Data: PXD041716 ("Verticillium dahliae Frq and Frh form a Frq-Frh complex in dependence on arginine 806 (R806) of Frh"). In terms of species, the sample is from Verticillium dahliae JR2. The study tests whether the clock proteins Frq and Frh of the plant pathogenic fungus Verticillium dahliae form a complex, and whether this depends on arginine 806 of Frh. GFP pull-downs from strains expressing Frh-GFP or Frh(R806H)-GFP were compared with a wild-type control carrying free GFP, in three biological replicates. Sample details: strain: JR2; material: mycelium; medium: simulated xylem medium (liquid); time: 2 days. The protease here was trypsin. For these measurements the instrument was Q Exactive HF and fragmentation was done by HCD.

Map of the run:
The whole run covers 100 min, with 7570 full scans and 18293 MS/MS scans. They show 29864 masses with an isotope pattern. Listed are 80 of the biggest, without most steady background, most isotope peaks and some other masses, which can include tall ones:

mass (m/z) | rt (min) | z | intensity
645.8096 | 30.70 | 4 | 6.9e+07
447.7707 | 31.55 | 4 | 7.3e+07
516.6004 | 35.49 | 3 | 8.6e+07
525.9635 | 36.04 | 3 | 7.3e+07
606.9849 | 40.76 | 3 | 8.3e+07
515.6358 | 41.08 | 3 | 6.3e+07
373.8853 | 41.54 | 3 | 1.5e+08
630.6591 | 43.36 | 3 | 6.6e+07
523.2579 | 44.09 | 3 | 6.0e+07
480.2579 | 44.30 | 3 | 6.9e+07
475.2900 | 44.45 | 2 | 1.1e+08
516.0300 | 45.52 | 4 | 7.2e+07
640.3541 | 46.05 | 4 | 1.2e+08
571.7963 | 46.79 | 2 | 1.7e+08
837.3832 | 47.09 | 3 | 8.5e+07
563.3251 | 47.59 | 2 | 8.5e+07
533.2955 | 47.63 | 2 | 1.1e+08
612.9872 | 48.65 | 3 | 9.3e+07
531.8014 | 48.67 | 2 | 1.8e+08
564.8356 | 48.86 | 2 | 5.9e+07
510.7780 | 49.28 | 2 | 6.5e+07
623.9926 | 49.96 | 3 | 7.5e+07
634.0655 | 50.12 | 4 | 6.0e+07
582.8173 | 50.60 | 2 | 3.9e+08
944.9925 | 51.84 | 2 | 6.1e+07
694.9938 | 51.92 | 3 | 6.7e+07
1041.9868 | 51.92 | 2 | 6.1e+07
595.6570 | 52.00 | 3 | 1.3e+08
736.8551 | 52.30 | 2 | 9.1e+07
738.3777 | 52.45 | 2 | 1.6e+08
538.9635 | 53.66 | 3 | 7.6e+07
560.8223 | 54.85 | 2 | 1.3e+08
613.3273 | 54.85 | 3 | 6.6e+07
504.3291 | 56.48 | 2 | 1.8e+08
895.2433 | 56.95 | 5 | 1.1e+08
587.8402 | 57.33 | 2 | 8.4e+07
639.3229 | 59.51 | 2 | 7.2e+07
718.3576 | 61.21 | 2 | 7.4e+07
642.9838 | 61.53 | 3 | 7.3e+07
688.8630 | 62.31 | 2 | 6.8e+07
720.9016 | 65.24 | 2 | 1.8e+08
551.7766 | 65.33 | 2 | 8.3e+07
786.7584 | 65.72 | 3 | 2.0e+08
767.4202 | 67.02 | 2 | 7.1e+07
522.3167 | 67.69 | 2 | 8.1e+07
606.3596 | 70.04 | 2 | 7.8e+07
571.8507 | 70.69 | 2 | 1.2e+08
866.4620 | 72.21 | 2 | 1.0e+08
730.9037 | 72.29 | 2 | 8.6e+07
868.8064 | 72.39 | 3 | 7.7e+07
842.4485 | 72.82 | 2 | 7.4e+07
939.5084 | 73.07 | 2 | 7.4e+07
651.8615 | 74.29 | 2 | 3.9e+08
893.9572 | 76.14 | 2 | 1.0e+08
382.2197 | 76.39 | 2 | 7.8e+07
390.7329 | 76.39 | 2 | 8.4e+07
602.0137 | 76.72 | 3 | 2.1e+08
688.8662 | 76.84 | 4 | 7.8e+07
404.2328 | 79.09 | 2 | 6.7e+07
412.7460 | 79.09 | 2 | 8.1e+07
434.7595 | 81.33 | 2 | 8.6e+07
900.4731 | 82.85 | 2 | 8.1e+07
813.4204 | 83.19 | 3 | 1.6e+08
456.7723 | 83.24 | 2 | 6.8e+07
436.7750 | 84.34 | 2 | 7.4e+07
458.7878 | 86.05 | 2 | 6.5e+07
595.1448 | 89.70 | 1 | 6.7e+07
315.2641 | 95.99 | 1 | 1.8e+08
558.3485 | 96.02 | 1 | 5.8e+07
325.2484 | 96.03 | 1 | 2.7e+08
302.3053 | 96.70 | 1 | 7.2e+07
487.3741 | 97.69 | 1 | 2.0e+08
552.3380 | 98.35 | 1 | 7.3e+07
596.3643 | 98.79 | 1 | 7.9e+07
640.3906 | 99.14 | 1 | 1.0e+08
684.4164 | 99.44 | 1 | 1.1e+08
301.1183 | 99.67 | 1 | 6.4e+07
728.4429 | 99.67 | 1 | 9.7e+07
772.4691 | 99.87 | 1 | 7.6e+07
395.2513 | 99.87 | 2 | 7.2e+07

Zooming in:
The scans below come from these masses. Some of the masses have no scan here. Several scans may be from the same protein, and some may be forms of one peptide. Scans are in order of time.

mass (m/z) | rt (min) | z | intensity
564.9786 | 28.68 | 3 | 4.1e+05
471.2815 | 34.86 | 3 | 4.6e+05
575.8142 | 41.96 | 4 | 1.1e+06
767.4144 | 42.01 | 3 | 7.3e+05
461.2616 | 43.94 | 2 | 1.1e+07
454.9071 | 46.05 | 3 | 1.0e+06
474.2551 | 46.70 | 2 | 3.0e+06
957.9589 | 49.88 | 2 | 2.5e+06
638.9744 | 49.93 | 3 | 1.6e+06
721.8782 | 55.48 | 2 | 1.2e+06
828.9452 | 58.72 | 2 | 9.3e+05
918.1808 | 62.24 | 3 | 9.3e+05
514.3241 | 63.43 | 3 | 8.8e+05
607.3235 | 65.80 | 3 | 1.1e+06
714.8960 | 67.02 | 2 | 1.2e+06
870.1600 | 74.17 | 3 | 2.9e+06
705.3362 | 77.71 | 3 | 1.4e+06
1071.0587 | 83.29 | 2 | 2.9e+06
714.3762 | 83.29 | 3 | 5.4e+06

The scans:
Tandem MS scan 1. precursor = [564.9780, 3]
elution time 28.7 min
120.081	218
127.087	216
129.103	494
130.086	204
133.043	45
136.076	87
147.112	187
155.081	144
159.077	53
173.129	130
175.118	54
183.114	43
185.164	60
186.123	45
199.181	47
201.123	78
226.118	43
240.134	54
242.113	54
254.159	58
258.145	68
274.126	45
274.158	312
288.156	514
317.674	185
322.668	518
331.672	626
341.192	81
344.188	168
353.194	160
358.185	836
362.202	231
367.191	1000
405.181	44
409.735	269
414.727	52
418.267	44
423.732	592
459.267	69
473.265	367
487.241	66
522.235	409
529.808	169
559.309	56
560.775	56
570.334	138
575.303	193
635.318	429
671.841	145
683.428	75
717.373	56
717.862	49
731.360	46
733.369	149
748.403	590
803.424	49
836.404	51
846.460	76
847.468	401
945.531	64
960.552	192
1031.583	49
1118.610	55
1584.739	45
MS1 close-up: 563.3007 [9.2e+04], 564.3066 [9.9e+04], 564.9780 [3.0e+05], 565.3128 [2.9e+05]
Identified fragments: y1-H2O (129.103), y1-NH3 (130.086), imm(C(cam)) (133.043), y1 (147.112), internal SA (159.077), b2 (254.159), y2-NH3 (258.145), b5++ (288.156), b6-H2O++ (322.668), b6++ (331.672), b3 (341.192), y3-H2O (344.188), b7-H2O++ (358.185), y3 (362.202), b7++ (367.191), b8-H2O++ (414.727), b8++ (423.732), b9++ (473.265), y4 (522.235), b10++ (529.808), p-NH3+++ (559.309), b5 (575.303), y5 (635.318), b7 (733.369), y6 (748.403), b8 (846.460), y7 (847.468), b9 (945.531), y8 (960.552), y9 (1031.583), y10 (1118.610)
Potential peptides:
  RPSPHSALVLLC(cam)SQK (0.99)

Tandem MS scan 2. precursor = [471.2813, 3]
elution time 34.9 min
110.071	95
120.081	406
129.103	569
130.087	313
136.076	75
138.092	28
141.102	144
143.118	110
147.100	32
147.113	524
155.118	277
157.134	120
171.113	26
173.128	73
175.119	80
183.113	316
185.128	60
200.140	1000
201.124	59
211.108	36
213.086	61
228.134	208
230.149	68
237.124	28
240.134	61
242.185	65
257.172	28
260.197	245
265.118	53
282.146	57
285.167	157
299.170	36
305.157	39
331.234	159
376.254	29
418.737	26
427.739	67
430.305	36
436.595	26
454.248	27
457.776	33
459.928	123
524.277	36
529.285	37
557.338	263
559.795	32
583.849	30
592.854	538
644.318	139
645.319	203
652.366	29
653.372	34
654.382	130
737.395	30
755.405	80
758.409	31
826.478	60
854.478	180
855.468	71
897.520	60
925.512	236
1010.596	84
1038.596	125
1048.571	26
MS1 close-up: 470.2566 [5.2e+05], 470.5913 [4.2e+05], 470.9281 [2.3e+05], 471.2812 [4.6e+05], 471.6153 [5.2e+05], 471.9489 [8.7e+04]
Identified fragments: y1-H2O (129.103), y1-NH3 (130.087), internal VA-CO (143.118), y1 (147.113), internal LA-CO (157.134), internal VA (171.113), internal SL-CO (173.128), internal SL-H2O (183.113), internal LA (185.128), a2 (200.140), internal SL (201.124), b2-NH3 (211.108), b2 (228.134), y2-H2O (242.185), y5-H2O++ (257.172), y2 (260.197), b3-NH3 (282.146), b3 (299.170), y3 (331.234), y4 (430.305), y10++ (557.338), y11-H2O++ (583.849), y11++ (592.854)
Potential peptides:
  NLASLREPTVALK (0.99)

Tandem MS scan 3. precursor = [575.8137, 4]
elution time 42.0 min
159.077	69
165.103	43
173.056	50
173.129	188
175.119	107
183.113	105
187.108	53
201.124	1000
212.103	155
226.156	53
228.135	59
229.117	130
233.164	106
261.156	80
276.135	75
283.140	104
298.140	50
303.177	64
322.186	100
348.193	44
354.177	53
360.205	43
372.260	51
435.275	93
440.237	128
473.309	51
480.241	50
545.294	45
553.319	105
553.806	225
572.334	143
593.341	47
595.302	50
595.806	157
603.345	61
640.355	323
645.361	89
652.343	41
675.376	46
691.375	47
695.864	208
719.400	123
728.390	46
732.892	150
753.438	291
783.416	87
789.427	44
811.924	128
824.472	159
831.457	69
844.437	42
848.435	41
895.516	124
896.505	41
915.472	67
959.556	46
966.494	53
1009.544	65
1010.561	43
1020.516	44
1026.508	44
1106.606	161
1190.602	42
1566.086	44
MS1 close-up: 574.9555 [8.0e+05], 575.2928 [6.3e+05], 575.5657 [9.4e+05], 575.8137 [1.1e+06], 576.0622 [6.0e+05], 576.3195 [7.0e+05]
Identified fragments: y1 (175.119), b3 (228.135), internal PNA (283.140), y2 (303.177), internal LAH (322.186), internal PNAA (354.177), internal LLAH (435.275), y3 (440.237), b12-NH3++ (545.294), y4 (553.319), b12++ (553.806), y5 (640.355), y20+++ (691.375), y13-H2O++ (695.864), y6 (753.438), y7 (824.472), y16++ (844.437), y8 (895.516), y9 (1009.544), b12 (1106.606)
Potential peptides:
  GAVSLLAHAANTSPNAALSLHQR selected as M+1 (0.98)

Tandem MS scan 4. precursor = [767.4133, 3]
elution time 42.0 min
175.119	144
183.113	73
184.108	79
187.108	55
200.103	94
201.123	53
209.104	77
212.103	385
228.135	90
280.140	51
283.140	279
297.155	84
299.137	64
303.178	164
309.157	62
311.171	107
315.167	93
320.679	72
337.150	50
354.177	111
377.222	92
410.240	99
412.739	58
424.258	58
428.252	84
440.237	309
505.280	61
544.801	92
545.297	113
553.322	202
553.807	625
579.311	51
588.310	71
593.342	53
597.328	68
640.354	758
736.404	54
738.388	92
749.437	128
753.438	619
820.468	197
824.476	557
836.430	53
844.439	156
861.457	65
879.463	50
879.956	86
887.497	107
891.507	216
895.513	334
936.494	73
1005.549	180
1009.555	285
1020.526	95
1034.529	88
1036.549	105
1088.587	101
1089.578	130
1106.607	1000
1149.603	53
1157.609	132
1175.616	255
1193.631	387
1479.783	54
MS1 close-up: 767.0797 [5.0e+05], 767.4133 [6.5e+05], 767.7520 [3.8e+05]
Identified fragments: y1 (175.119), internal SL-H2O (183.113), internal PN-CO (184.108), internal VS (187.108), internal SL (201.123), internal AH (209.104), internal PN (212.103), b3 (228.135), internal AHA (280.140), internal PNA (283.140), b4-H2O (297.155), internal SPN (299.137), y2 (303.178), b4 (315.167), y5++ (320.679), internal PNAA (354.177), y6++ (377.222), b5-H2O (410.240), y7++ (412.739), b5 (428.252), y3 (440.237), y9++ (505.280), b12-H2O++ (544.801), y4 (553.322), b12++ (553.807), b13-H2O++ (588.310), y5 (640.354), y6-NH3 (736.404), b16++ (738.388), b8 (749.437), y6 (753.438), b9 (820.468), y7 (824.476), y16++ (844.439), y17++ (879.956), b10 (891.507), y8 (895.513), y18++ (936.494), b11 (1005.549), y9 (1009.555), y20++ (1036.549), b12-H2O (1088.587), b12-NH3 (1089.578), b12 (1106.607), b13-H2O (1175.616), b13 (1193.631), y14 (1479.783)
Potential peptides:
  GAVSLLAHAANTSPNAALSLHQR selected as M+1 (0.99)

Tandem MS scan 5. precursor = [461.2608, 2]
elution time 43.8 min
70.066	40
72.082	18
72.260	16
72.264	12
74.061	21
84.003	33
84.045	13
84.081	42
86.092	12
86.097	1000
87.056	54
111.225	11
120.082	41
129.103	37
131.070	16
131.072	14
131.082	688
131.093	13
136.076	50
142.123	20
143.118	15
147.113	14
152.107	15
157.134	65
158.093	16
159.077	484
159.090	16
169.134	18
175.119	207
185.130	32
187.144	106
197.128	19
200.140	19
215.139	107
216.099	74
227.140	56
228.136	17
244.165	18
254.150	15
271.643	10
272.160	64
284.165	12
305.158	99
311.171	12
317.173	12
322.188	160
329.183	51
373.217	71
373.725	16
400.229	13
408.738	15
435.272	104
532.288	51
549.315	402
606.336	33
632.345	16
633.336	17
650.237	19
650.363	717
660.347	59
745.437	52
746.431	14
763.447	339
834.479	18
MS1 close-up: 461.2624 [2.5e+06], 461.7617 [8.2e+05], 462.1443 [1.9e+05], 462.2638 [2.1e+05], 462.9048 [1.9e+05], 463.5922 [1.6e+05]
Identified fragments: imm(T) (74.061), imm(L/I) (86.097), imm(N) (87.056), imm(F) (120.082), a2 (131.082), internal AL-CO (157.134), y1-NH3 (158.093), b2 (159.077), y1 (175.119), internal AL (185.130), internal LT-CO (187.144), internal LT-H2O (197.128), internal NI-CO (200.140), internal LT (215.139), internal TN (216.099), internal NI (228.136), a3 (244.165), b3-H2O (254.150), b3 (272.160), y2-NH3 (305.158), internal LTN-H2O (311.171), y5-NH3++ (317.173), y2 (322.188), internal LTN (329.183), y7-H2O++ (408.738), y3 (435.272), y4-NH3 (532.288), y4 (549.315), y5-NH3 (633.336), y5 (650.363), y6-H2O (745.437), y6 (763.447), y7 (834.479)
Potential peptides:
  SALTNIFR (0.99)

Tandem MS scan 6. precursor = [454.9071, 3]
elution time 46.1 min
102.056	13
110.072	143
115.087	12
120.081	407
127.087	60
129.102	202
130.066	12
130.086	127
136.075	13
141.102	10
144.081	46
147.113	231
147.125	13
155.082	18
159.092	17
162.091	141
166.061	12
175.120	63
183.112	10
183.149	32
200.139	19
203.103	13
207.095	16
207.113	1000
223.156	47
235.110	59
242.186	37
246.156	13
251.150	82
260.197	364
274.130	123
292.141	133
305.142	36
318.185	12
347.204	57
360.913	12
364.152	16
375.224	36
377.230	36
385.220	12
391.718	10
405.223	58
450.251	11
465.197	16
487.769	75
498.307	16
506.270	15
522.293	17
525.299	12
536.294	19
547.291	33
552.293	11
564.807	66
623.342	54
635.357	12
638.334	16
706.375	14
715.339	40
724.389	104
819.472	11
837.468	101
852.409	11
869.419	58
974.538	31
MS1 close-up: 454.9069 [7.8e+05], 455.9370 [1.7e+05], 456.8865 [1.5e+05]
Identified fragments: imm(H) (110.072), imm(F) (120.081), internal GP-CO (127.087), y1-H2O (129.102), y1-NH3 (130.086), y1 (147.113), internal GP (155.082), internal TT (203.103), a2 (207.113), internal HL-CO (223.156), b2 (235.110), y2-H2O (242.186), internal HL (251.150), y2 (260.197), internal GPH (292.141), internal TFD (364.152), y3 (375.224), internal GPHL (405.223), internal TTFD (465.197), y8++ (487.769), y4 (522.293), y9++ (536.294), y10++ (564.807), y5 (623.342), y11++ (638.334), y6-H2O (706.375), y6 (724.389), y7-H2O (819.472), y7 (837.468), y8 (974.538)
Potential peptides:
  SFGPHLTTFDLK (0.99)

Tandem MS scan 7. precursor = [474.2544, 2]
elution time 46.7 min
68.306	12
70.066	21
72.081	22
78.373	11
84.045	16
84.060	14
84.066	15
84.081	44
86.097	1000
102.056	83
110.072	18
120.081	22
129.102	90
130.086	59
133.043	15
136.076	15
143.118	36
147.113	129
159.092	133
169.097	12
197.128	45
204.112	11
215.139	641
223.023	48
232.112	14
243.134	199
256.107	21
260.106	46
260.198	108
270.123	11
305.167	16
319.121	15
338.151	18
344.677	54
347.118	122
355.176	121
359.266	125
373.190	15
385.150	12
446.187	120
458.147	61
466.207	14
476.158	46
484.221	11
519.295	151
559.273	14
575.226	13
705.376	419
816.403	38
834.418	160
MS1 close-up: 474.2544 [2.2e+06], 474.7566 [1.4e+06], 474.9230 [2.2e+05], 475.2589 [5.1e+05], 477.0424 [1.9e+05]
Identified fragments: imm(V) (72.081), imm(E-H2O) (84.045), imm(K-NH3) (84.081), imm(L/I) (86.097), imm(E) (102.056), y1-H2O (129.102), y1-NH3 (130.086), imm(C(cam)) (133.043), y1 (147.113), imm(W) (159.092), a2 (215.139), internal C(cam)V-CO (232.112), b2 (243.134), internal C(cam)V (260.106), y2 (260.198), internal WC(cam)-CO (319.121), y5-NH3++ (344.677), internal WC(cam) (347.118), y3 (359.266), internal C(cam)VL (373.190), internal WC(cam)V (446.187), internal EWC(cam)-H2O (458.147), internal EWC(cam) (476.158), y4 (519.295), internal WC(cam)VL (559.273), internal EWC(cam)V (575.226), y5 (705.376), y6-H2O (816.403), y6 (834.418)
Potential peptides:
  LEWC(cam)VLK (0.99)

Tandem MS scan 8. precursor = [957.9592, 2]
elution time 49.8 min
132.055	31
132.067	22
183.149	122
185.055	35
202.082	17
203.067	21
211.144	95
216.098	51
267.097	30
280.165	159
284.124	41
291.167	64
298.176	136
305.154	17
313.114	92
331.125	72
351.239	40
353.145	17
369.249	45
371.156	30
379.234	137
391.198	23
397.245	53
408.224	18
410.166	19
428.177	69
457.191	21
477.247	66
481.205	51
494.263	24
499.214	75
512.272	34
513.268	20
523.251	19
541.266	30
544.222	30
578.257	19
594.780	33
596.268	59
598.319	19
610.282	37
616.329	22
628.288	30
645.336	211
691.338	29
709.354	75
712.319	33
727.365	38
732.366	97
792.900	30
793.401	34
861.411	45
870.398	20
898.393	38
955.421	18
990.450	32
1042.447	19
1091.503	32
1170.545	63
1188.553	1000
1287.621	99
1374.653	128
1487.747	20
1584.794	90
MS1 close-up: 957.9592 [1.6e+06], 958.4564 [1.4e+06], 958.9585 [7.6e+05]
Identified fragments: internal PL-CO (183.149), b2-H2O (185.055), b2 (203.067), internal PL (211.144), internal SQ (216.098), internal PLS-H2O (280.165), y3 (291.167), internal PLS (298.176), b3-H2O (313.114), b3 (331.125), internal PLSV (397.245), b4-H2O (410.166), b4 (428.177), internal PTEE (457.191), y4 (477.247), a5 (513.268), b5-H2O (523.251), b5 (541.266), internal PTEES (544.222), y11++ (594.780), b6-H2O (610.282), b6 (628.288), y6 (645.336), b7-H2O (709.354), b7 (727.365), y7 (732.366), y15++ (792.900), y15++ isotope (793.401), y8 (861.411), y9 (990.450), y10 (1091.503), y11-H2O (1170.545), y11 (1188.553), y12 (1287.621), y13 (1374.653), y14 (1487.747), y15 (1584.794)
Potential peptides:
  DSQPLSVPTEESPAWGSK (0.99)

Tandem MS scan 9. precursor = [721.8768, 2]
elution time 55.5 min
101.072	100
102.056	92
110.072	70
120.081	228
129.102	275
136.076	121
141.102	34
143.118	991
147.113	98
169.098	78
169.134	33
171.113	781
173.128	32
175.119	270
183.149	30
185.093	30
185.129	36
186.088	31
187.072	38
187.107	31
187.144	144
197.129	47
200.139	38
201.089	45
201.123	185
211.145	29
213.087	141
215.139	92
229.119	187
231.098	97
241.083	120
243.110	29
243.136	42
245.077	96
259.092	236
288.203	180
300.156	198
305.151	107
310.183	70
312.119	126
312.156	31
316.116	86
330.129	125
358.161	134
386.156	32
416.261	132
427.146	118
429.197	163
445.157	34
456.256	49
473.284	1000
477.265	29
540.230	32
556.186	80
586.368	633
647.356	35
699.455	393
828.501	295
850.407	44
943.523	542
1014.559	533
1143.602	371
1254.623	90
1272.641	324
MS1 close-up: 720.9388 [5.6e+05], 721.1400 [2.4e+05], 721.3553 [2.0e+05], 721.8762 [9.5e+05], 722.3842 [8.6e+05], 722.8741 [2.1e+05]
Identified fragments: imm(Q) (101.072), imm(E) (102.056), a2 (143.118), b2 (171.113), y1 (175.119), internal GQ (186.088), internal AD (187.072), internal EA (201.089), internal VE-CO (201.123), internal EL-CO (215.139), internal VE (229.119), internal EE-CO (231.098), internal EE-H2O (241.083), internal EL (243.136), internal DE (245.077), internal EE (259.092), y2 (288.203), b3 (300.156), internal EEA-H2O (312.119), internal EAD (316.116), internal EEA (330.129), internal VEE (358.161), y3 (416.261), b4 (429.197), internal EEAD (445.157), y4-NH3 (456.256), y4 (473.284), y5 (586.368), y6 (699.455), y7 (828.501), y8 (943.523), y9 (1014.559), y10 (1143.602), y11-H2O (1254.623), y11 (1272.641)
Potential peptides:
  AVEEADELLGQLR (0.99)

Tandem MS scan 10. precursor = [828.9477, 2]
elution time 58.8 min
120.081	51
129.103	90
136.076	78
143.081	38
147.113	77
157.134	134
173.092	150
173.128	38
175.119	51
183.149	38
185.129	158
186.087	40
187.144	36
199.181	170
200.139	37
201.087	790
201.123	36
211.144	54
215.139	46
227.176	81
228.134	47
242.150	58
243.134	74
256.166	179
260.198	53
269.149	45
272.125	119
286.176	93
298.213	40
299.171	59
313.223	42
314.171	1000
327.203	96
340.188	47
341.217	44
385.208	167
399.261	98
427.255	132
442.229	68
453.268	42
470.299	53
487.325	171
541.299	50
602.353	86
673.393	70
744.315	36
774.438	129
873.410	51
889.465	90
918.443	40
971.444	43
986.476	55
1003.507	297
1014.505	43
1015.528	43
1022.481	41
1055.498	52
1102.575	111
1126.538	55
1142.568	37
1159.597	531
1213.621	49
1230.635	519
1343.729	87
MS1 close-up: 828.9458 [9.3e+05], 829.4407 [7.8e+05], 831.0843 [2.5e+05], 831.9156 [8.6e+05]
Identified fragments: y1-H2O (129.103), y1 (147.113), internal IA-CO (157.134), a2 (173.092), internal IA (185.129), internal LI-CO (199.181), internal NL-CO (200.139), b2 (201.087), internal EL-CO (215.139), internal LI (227.176), internal NL (228.134), internal IAG (242.150), internal EL (243.134), y2 (260.198), a3 (286.176), internal LIA (298.213), b3 (314.171), internal NLL (341.217), a4 (399.261), b4 (427.255), y4-NH3 (470.299), y4 (487.325), y5 (602.353), y6 (673.393), y7 (774.438), y8 (889.465), y9-NH3 (986.476), y9 (1003.507), y10 (1102.575), y11-NH3 (1142.568), y11 (1159.597), y12 (1230.635), y13 (1343.729)
Potential peptides:
  AELIAGVNDTADNLLK (0.99)

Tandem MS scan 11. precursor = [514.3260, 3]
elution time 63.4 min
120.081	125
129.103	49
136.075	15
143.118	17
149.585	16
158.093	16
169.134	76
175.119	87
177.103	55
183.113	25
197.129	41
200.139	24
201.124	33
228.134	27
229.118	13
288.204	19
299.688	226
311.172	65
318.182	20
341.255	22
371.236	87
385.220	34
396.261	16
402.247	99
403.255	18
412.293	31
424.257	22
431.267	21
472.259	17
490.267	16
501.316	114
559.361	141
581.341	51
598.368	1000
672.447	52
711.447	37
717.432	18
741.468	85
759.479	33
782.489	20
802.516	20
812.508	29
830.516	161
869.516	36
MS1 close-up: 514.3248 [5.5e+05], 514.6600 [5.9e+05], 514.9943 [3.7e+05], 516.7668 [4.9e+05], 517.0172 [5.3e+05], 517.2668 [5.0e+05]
Identified fragments: imm(F) (120.081), y1-NH3 (158.093), internal PV-CO (169.134), y1 (175.119), internal IS-H2O (183.113), internal PV (197.129), internal NL-CO (200.139), internal IS (201.124), internal NL (228.134), y2 (288.204), y5++ (299.688), internal PVN (311.172), internal VAF (318.182), b3 (341.255), b7-H2O++ (371.236), y3-NH3 (385.220), y3 (402.247), b4 (412.293), internal IPVN (424.257), internal LVAF (431.267), y4 (501.316), b5 (559.361), y5-NH3 (581.341), y5 (598.368), b6 (672.447), y6 (711.447), b7-H2O (741.468), b7 (759.479), y7 (782.489), a8 (802.516), b8-H2O (812.508), b8 (830.516), y8 (869.516)
Potential peptides:
  KLVAFISAIPVNLR (0.99)

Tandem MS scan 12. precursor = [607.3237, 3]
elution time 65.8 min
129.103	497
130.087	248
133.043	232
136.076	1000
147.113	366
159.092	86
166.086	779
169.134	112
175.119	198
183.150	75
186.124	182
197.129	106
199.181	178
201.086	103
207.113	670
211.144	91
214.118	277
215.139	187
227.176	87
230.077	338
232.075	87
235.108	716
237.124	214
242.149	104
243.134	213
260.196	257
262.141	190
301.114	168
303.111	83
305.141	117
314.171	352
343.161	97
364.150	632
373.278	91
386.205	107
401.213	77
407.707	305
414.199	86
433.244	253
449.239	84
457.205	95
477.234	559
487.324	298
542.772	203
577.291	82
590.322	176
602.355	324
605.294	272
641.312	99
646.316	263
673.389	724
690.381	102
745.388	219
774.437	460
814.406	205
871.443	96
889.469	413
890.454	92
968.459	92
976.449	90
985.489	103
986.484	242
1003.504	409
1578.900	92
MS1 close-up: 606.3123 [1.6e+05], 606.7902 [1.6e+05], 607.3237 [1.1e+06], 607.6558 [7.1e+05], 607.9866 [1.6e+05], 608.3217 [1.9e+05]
Compared with scan 10, this peptide measures about 163.07 Da heavier. Recurring here: scan 10's y1, y2, y4, y5, y6, y7, y8 and y9. Moved by the same mass: that scan's b2 to 364.150 (b3 here), b3 to 477.234 (b4 here), b4 to 590.322 (b5 here).
Identified fragments: y1-H2O (129.103), y1-NH3 (130.087), imm(Y) (136.076), y1 (147.113), internal VN-CO (186.124), internal LI-CO (199.181), internal AE (201.086), a2 (207.113), internal VN (214.118), internal EL-CO (215.139), internal LI (227.176), internal ND (230.077), b2 (235.108), internal IAG (242.149), internal EL (243.134), y2 (260.196), internal ADN (301.114), internal AEL (314.171), internal DNL (343.161), b3 (364.150), y3 (373.278), internal ADNL (414.199), a4 (449.239), b4 (477.234), y4 (487.324), b5 (590.322), y5 (602.355), y6 (673.389), y7 (774.437), y8-H2O (871.443), y8 (889.469), y9-H2O (985.489), y9-NH3 (986.484), y9 (1003.504)
Potential peptides:
  YAELIAGVNDTADNLLK (0.99)

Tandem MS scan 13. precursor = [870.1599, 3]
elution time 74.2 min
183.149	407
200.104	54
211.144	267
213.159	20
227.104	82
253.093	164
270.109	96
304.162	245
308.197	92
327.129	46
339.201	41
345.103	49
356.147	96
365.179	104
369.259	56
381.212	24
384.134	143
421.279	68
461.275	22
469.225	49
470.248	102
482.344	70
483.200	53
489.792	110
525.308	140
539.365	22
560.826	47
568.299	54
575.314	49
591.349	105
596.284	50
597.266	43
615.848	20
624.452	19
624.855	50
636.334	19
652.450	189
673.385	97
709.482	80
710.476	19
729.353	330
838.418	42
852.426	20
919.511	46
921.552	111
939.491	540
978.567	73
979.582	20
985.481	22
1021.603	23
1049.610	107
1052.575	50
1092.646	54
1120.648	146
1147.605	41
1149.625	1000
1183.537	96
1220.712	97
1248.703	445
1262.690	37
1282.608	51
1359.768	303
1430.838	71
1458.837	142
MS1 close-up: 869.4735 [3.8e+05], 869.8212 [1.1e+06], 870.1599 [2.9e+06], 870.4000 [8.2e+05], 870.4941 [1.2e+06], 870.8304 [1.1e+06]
Identified fragments: internal PL-CO (183.149), internal AQ (200.104), internal PL (211.144), internal LV (213.159), internal GPD (270.109), y2 (304.162), internal PLP (308.197), internal GPDG (327.129), internal QPL (339.201), y7++ (365.179), b3 (369.259), internal PLPL (421.279), b9++ (461.275), y9++ (470.248), b4 (482.344), b10++ (489.792), b11++ (525.308), b5 (539.365), b12++ (560.826), y11++ (575.314), b13-H2O++ (615.848), a6 (624.452), b13++ (624.855), b6 (652.450), b14++ (673.385), y7 (729.353), b9 (921.552), y9 (939.491), b10 (978.567), b20-H2O++ (979.582), b11 (1049.610), y10 (1052.575), a12 (1092.646), b12 (1120.648), y11 (1149.625), a13 (1220.712), b13 (1248.703), y13 (1359.768), a15 (1430.838), b15 (1458.837)
Potential peptides:
  RLVLGLGPDGAAQPLPLPLPAAADER selected as M+1 (0.99)

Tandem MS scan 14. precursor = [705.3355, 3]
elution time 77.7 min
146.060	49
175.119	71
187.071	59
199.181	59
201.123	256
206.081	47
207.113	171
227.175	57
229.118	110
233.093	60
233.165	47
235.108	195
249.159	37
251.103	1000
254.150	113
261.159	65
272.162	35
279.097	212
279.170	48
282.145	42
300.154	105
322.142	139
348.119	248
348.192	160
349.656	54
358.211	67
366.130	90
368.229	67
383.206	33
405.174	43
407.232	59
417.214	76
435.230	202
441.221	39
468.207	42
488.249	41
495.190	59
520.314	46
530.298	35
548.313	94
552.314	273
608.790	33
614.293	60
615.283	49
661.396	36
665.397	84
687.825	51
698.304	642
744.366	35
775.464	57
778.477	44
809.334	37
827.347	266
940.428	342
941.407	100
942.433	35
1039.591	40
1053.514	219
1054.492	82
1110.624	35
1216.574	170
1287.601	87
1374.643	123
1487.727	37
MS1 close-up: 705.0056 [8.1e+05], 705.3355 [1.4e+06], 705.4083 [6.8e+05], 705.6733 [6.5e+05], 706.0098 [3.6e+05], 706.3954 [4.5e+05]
Identified fragments: y1 (175.119), internal LL-CO (199.181), internal LS (201.123), internal SF-CO (207.113), internal LL (227.175), internal FL-CO (233.165), internal SF (235.108), a2 (251.103), internal LSA-H2O (254.150), internal FL (261.159), internal LSA (272.162), b2 (279.097), internal SAY (322.142), b3-H2O (348.119), internal SFL (348.192), y5++ (349.656), b3 (366.130), y6-H2O++ (405.174), y3 (441.221), b4-H2O (495.190), y9++ (608.790), y11++ (687.825), y5 (698.304), y12++ (744.366), y6-H2O (809.334), y6 (827.347), y7 (940.428), y8 (1053.514), y9 (1216.574), y10 (1287.601), y11 (1374.643), y12 (1487.727)
Potential peptides:
  DYSFLLSAYLLEPC(cam)HER selected as M+1 (0.99)

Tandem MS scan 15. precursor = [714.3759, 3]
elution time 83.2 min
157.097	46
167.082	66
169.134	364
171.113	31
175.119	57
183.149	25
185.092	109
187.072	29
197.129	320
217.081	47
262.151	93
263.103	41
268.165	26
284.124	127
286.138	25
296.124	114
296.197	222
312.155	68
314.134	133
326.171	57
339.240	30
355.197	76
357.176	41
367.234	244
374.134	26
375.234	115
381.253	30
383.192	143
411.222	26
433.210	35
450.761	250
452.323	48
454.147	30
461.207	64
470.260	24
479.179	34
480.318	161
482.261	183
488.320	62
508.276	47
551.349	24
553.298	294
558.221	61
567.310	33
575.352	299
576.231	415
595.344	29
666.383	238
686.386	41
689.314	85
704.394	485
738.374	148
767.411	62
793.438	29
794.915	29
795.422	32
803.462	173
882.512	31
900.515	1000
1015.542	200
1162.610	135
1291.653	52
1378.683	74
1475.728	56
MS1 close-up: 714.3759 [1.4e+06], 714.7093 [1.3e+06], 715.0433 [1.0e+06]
Identified fragments: internal PS-CO (157.097), internal PS-H2O (167.082), internal PV-CO (169.134), internal VA (171.113), y1 (175.119), internal PS (185.092), b2 (187.072), internal PV (197.129), internal SE (217.081), y2 (262.151), internal FD (263.103), b3 (284.124), internal PSE-H2O (296.124), internal PVV (296.197), internal DPV (312.155), internal PSE (314.134), internal PVE (326.171), a4 (355.197), internal PVVA (367.234), y3 (375.234), b4 (383.192), internal DPVV (411.222), y8++ (450.761), internal SEFD (479.179), internal PVVAL (480.318), b5 (482.261), y4 (488.320), y9++ (508.276), b6 (553.298), y5 (575.352), internal PSEFD (576.231), b7 (666.383), y6-H2O (686.386), y6 (704.394), y13++ (738.374), y14++ (794.915), y14++ isotope (795.422), y7 (803.462), y8-H2O (882.512), y8 (900.515), y9 (1015.542), y10 (1162.610), y11 (1291.653), y12 (1378.683), y13 (1475.728)
Potential peptides:
  ADPVVALPSEFDPVESLLSR (0.99)

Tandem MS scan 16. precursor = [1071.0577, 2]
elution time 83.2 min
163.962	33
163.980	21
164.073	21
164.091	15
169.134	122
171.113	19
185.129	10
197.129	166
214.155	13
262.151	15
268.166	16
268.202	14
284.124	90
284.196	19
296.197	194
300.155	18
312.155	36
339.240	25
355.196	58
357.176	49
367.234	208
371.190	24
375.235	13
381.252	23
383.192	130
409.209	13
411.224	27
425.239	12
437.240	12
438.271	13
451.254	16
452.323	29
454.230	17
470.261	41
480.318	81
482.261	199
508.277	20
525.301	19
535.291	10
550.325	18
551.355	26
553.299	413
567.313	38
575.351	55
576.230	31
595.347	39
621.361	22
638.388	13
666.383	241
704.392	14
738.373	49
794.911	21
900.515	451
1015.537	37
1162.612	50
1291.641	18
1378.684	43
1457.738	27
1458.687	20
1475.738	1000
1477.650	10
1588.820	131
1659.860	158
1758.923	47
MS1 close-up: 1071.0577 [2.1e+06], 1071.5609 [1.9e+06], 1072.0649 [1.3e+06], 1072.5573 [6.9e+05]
Same neutral mass as scan 15, at another charge and at about the same time. Recurring here: scan 15's y8, y9, y10, y11, y12, y13, y13++ and y14++.
Identified fragments: internal PV-CO (169.134), internal VA (171.113), internal AL (185.129), internal PV (197.129), y2 (262.151), b3 (284.124), internal VAL (284.196), internal PVV (296.197), internal DPV (312.155), a4 (355.196), internal PVVA (367.234), y3 (375.235), internal VALP (381.252), b4 (383.192), internal DPVV (411.224), internal PVVAL (480.318), b5 (482.261), a6 (525.301), b6-H2O (535.291), b6 (553.299), y5 (575.351), internal PSEFD (576.230), a7 (638.388), b7 (666.383), y6 (704.392), y13++ (738.373), y14++ (794.911), y8 (900.515), y9 (1015.537), y10 (1162.612), y11 (1291.641), y12 (1378.684), y13-H2O (1457.738), y13 (1475.738), y14 (1588.820), y15 (1659.860), y16 (1758.923)
Potential peptides:
  ADPVVALPSEFDPVESLLSR (0.99)

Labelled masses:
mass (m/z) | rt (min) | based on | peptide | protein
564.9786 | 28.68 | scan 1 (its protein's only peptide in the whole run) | RPSPHSALVLLC(cam)SQK | Actin patches distal protein (A0AA44WML8) (rests on one peptide)
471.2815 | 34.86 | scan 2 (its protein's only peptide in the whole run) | NLASLREPTVALK | pyridoxal kinase (A0A2J8CC21) (rests on one peptide)
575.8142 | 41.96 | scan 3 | GAVSLLAHAANTSPNAALSLHQR selected as M+1 | Indoleamine 2,3-dioxygenase family protein (A0AA45AKA3)
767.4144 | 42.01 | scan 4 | GAVSLLAHAANTSPNAALSLHQR selected as M+1 | Indoleamine 2,3-dioxygenase family protein (A0AA45AKA3)
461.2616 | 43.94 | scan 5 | SALTNIFR | inositol-3-phosphate synthase (A0AA45AJT6)
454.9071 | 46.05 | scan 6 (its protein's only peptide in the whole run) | SFGPHLTTFDLK | Small ribosomal subunit protein mS33 (A0A2J8CW13) (rests on one peptide)
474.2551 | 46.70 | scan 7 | LEWC(cam)VLK | N-acetyltransferase domain-containing protein (A0A2J8F955)
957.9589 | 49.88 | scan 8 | DSQPLSVPTEESPAWGSK | RNA polymerase II degradation factor 1 (A0AA44WD98)
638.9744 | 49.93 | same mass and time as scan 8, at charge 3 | DSQPLSVPTEESPAWGSK | RNA polymerase II degradation factor 1 (A0AA44WD98)
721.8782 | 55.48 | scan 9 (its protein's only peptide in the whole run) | AVEEADELLGQLR | Uncharacterized protein (A0A366PDS7) (rests on one peptide)
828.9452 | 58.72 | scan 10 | AELIAGVNDTADNLLK | inositol-3-phosphate synthase (A0AA45AJT6)
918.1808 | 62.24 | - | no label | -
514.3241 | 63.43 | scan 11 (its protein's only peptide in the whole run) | KLVAFISAIPVNLR | Glycylpeptide N-tetradecanoyltransferase (A0AA44WRD5) (rests on one peptide)
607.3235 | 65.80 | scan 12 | YAELIAGVNDTADNLLK | inositol-3-phosphate synthase (A0AA45AJT6)
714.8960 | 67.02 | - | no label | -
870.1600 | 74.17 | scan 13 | RLVLGLGPDGAAQPLPLPLPAAADER selected as M+1 | Indoleamine 2,3-dioxygenase family protein (A0AA45AKA3)
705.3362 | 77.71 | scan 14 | DYSFLLSAYLLEPC(cam)HER selected as M+1 | Indoleamine 2,3-dioxygenase family protein (A0AA45AKA3)
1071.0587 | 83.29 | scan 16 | ADPVVALPSEFDPVESLLSR | Indoleamine 2,3-dioxygenase family protein (A0AA45AKA3)
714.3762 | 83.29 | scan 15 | ADPVVALPSEFDPVESLLSR | Indoleamine 2,3-dioxygenase family protein (A0AA45AKA3)

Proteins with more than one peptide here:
- Scans 3, 4, 13, 14, 15 and 16: 4 peptides of Indoleamine 2,3-dioxygenase family protein (BJF96_g7227, A0AA45AKA3). These scans cover residues 38-57, 106-122, 218-240 and 365-390 of its 504 residues.
- Scans 5, 10 and 12: 3 peptides of inositol-3-phosphate synthase (BJF96_g7041, A0AA45AJT6). These scans cover residues 265-281 and 521-528 of its 546 residues.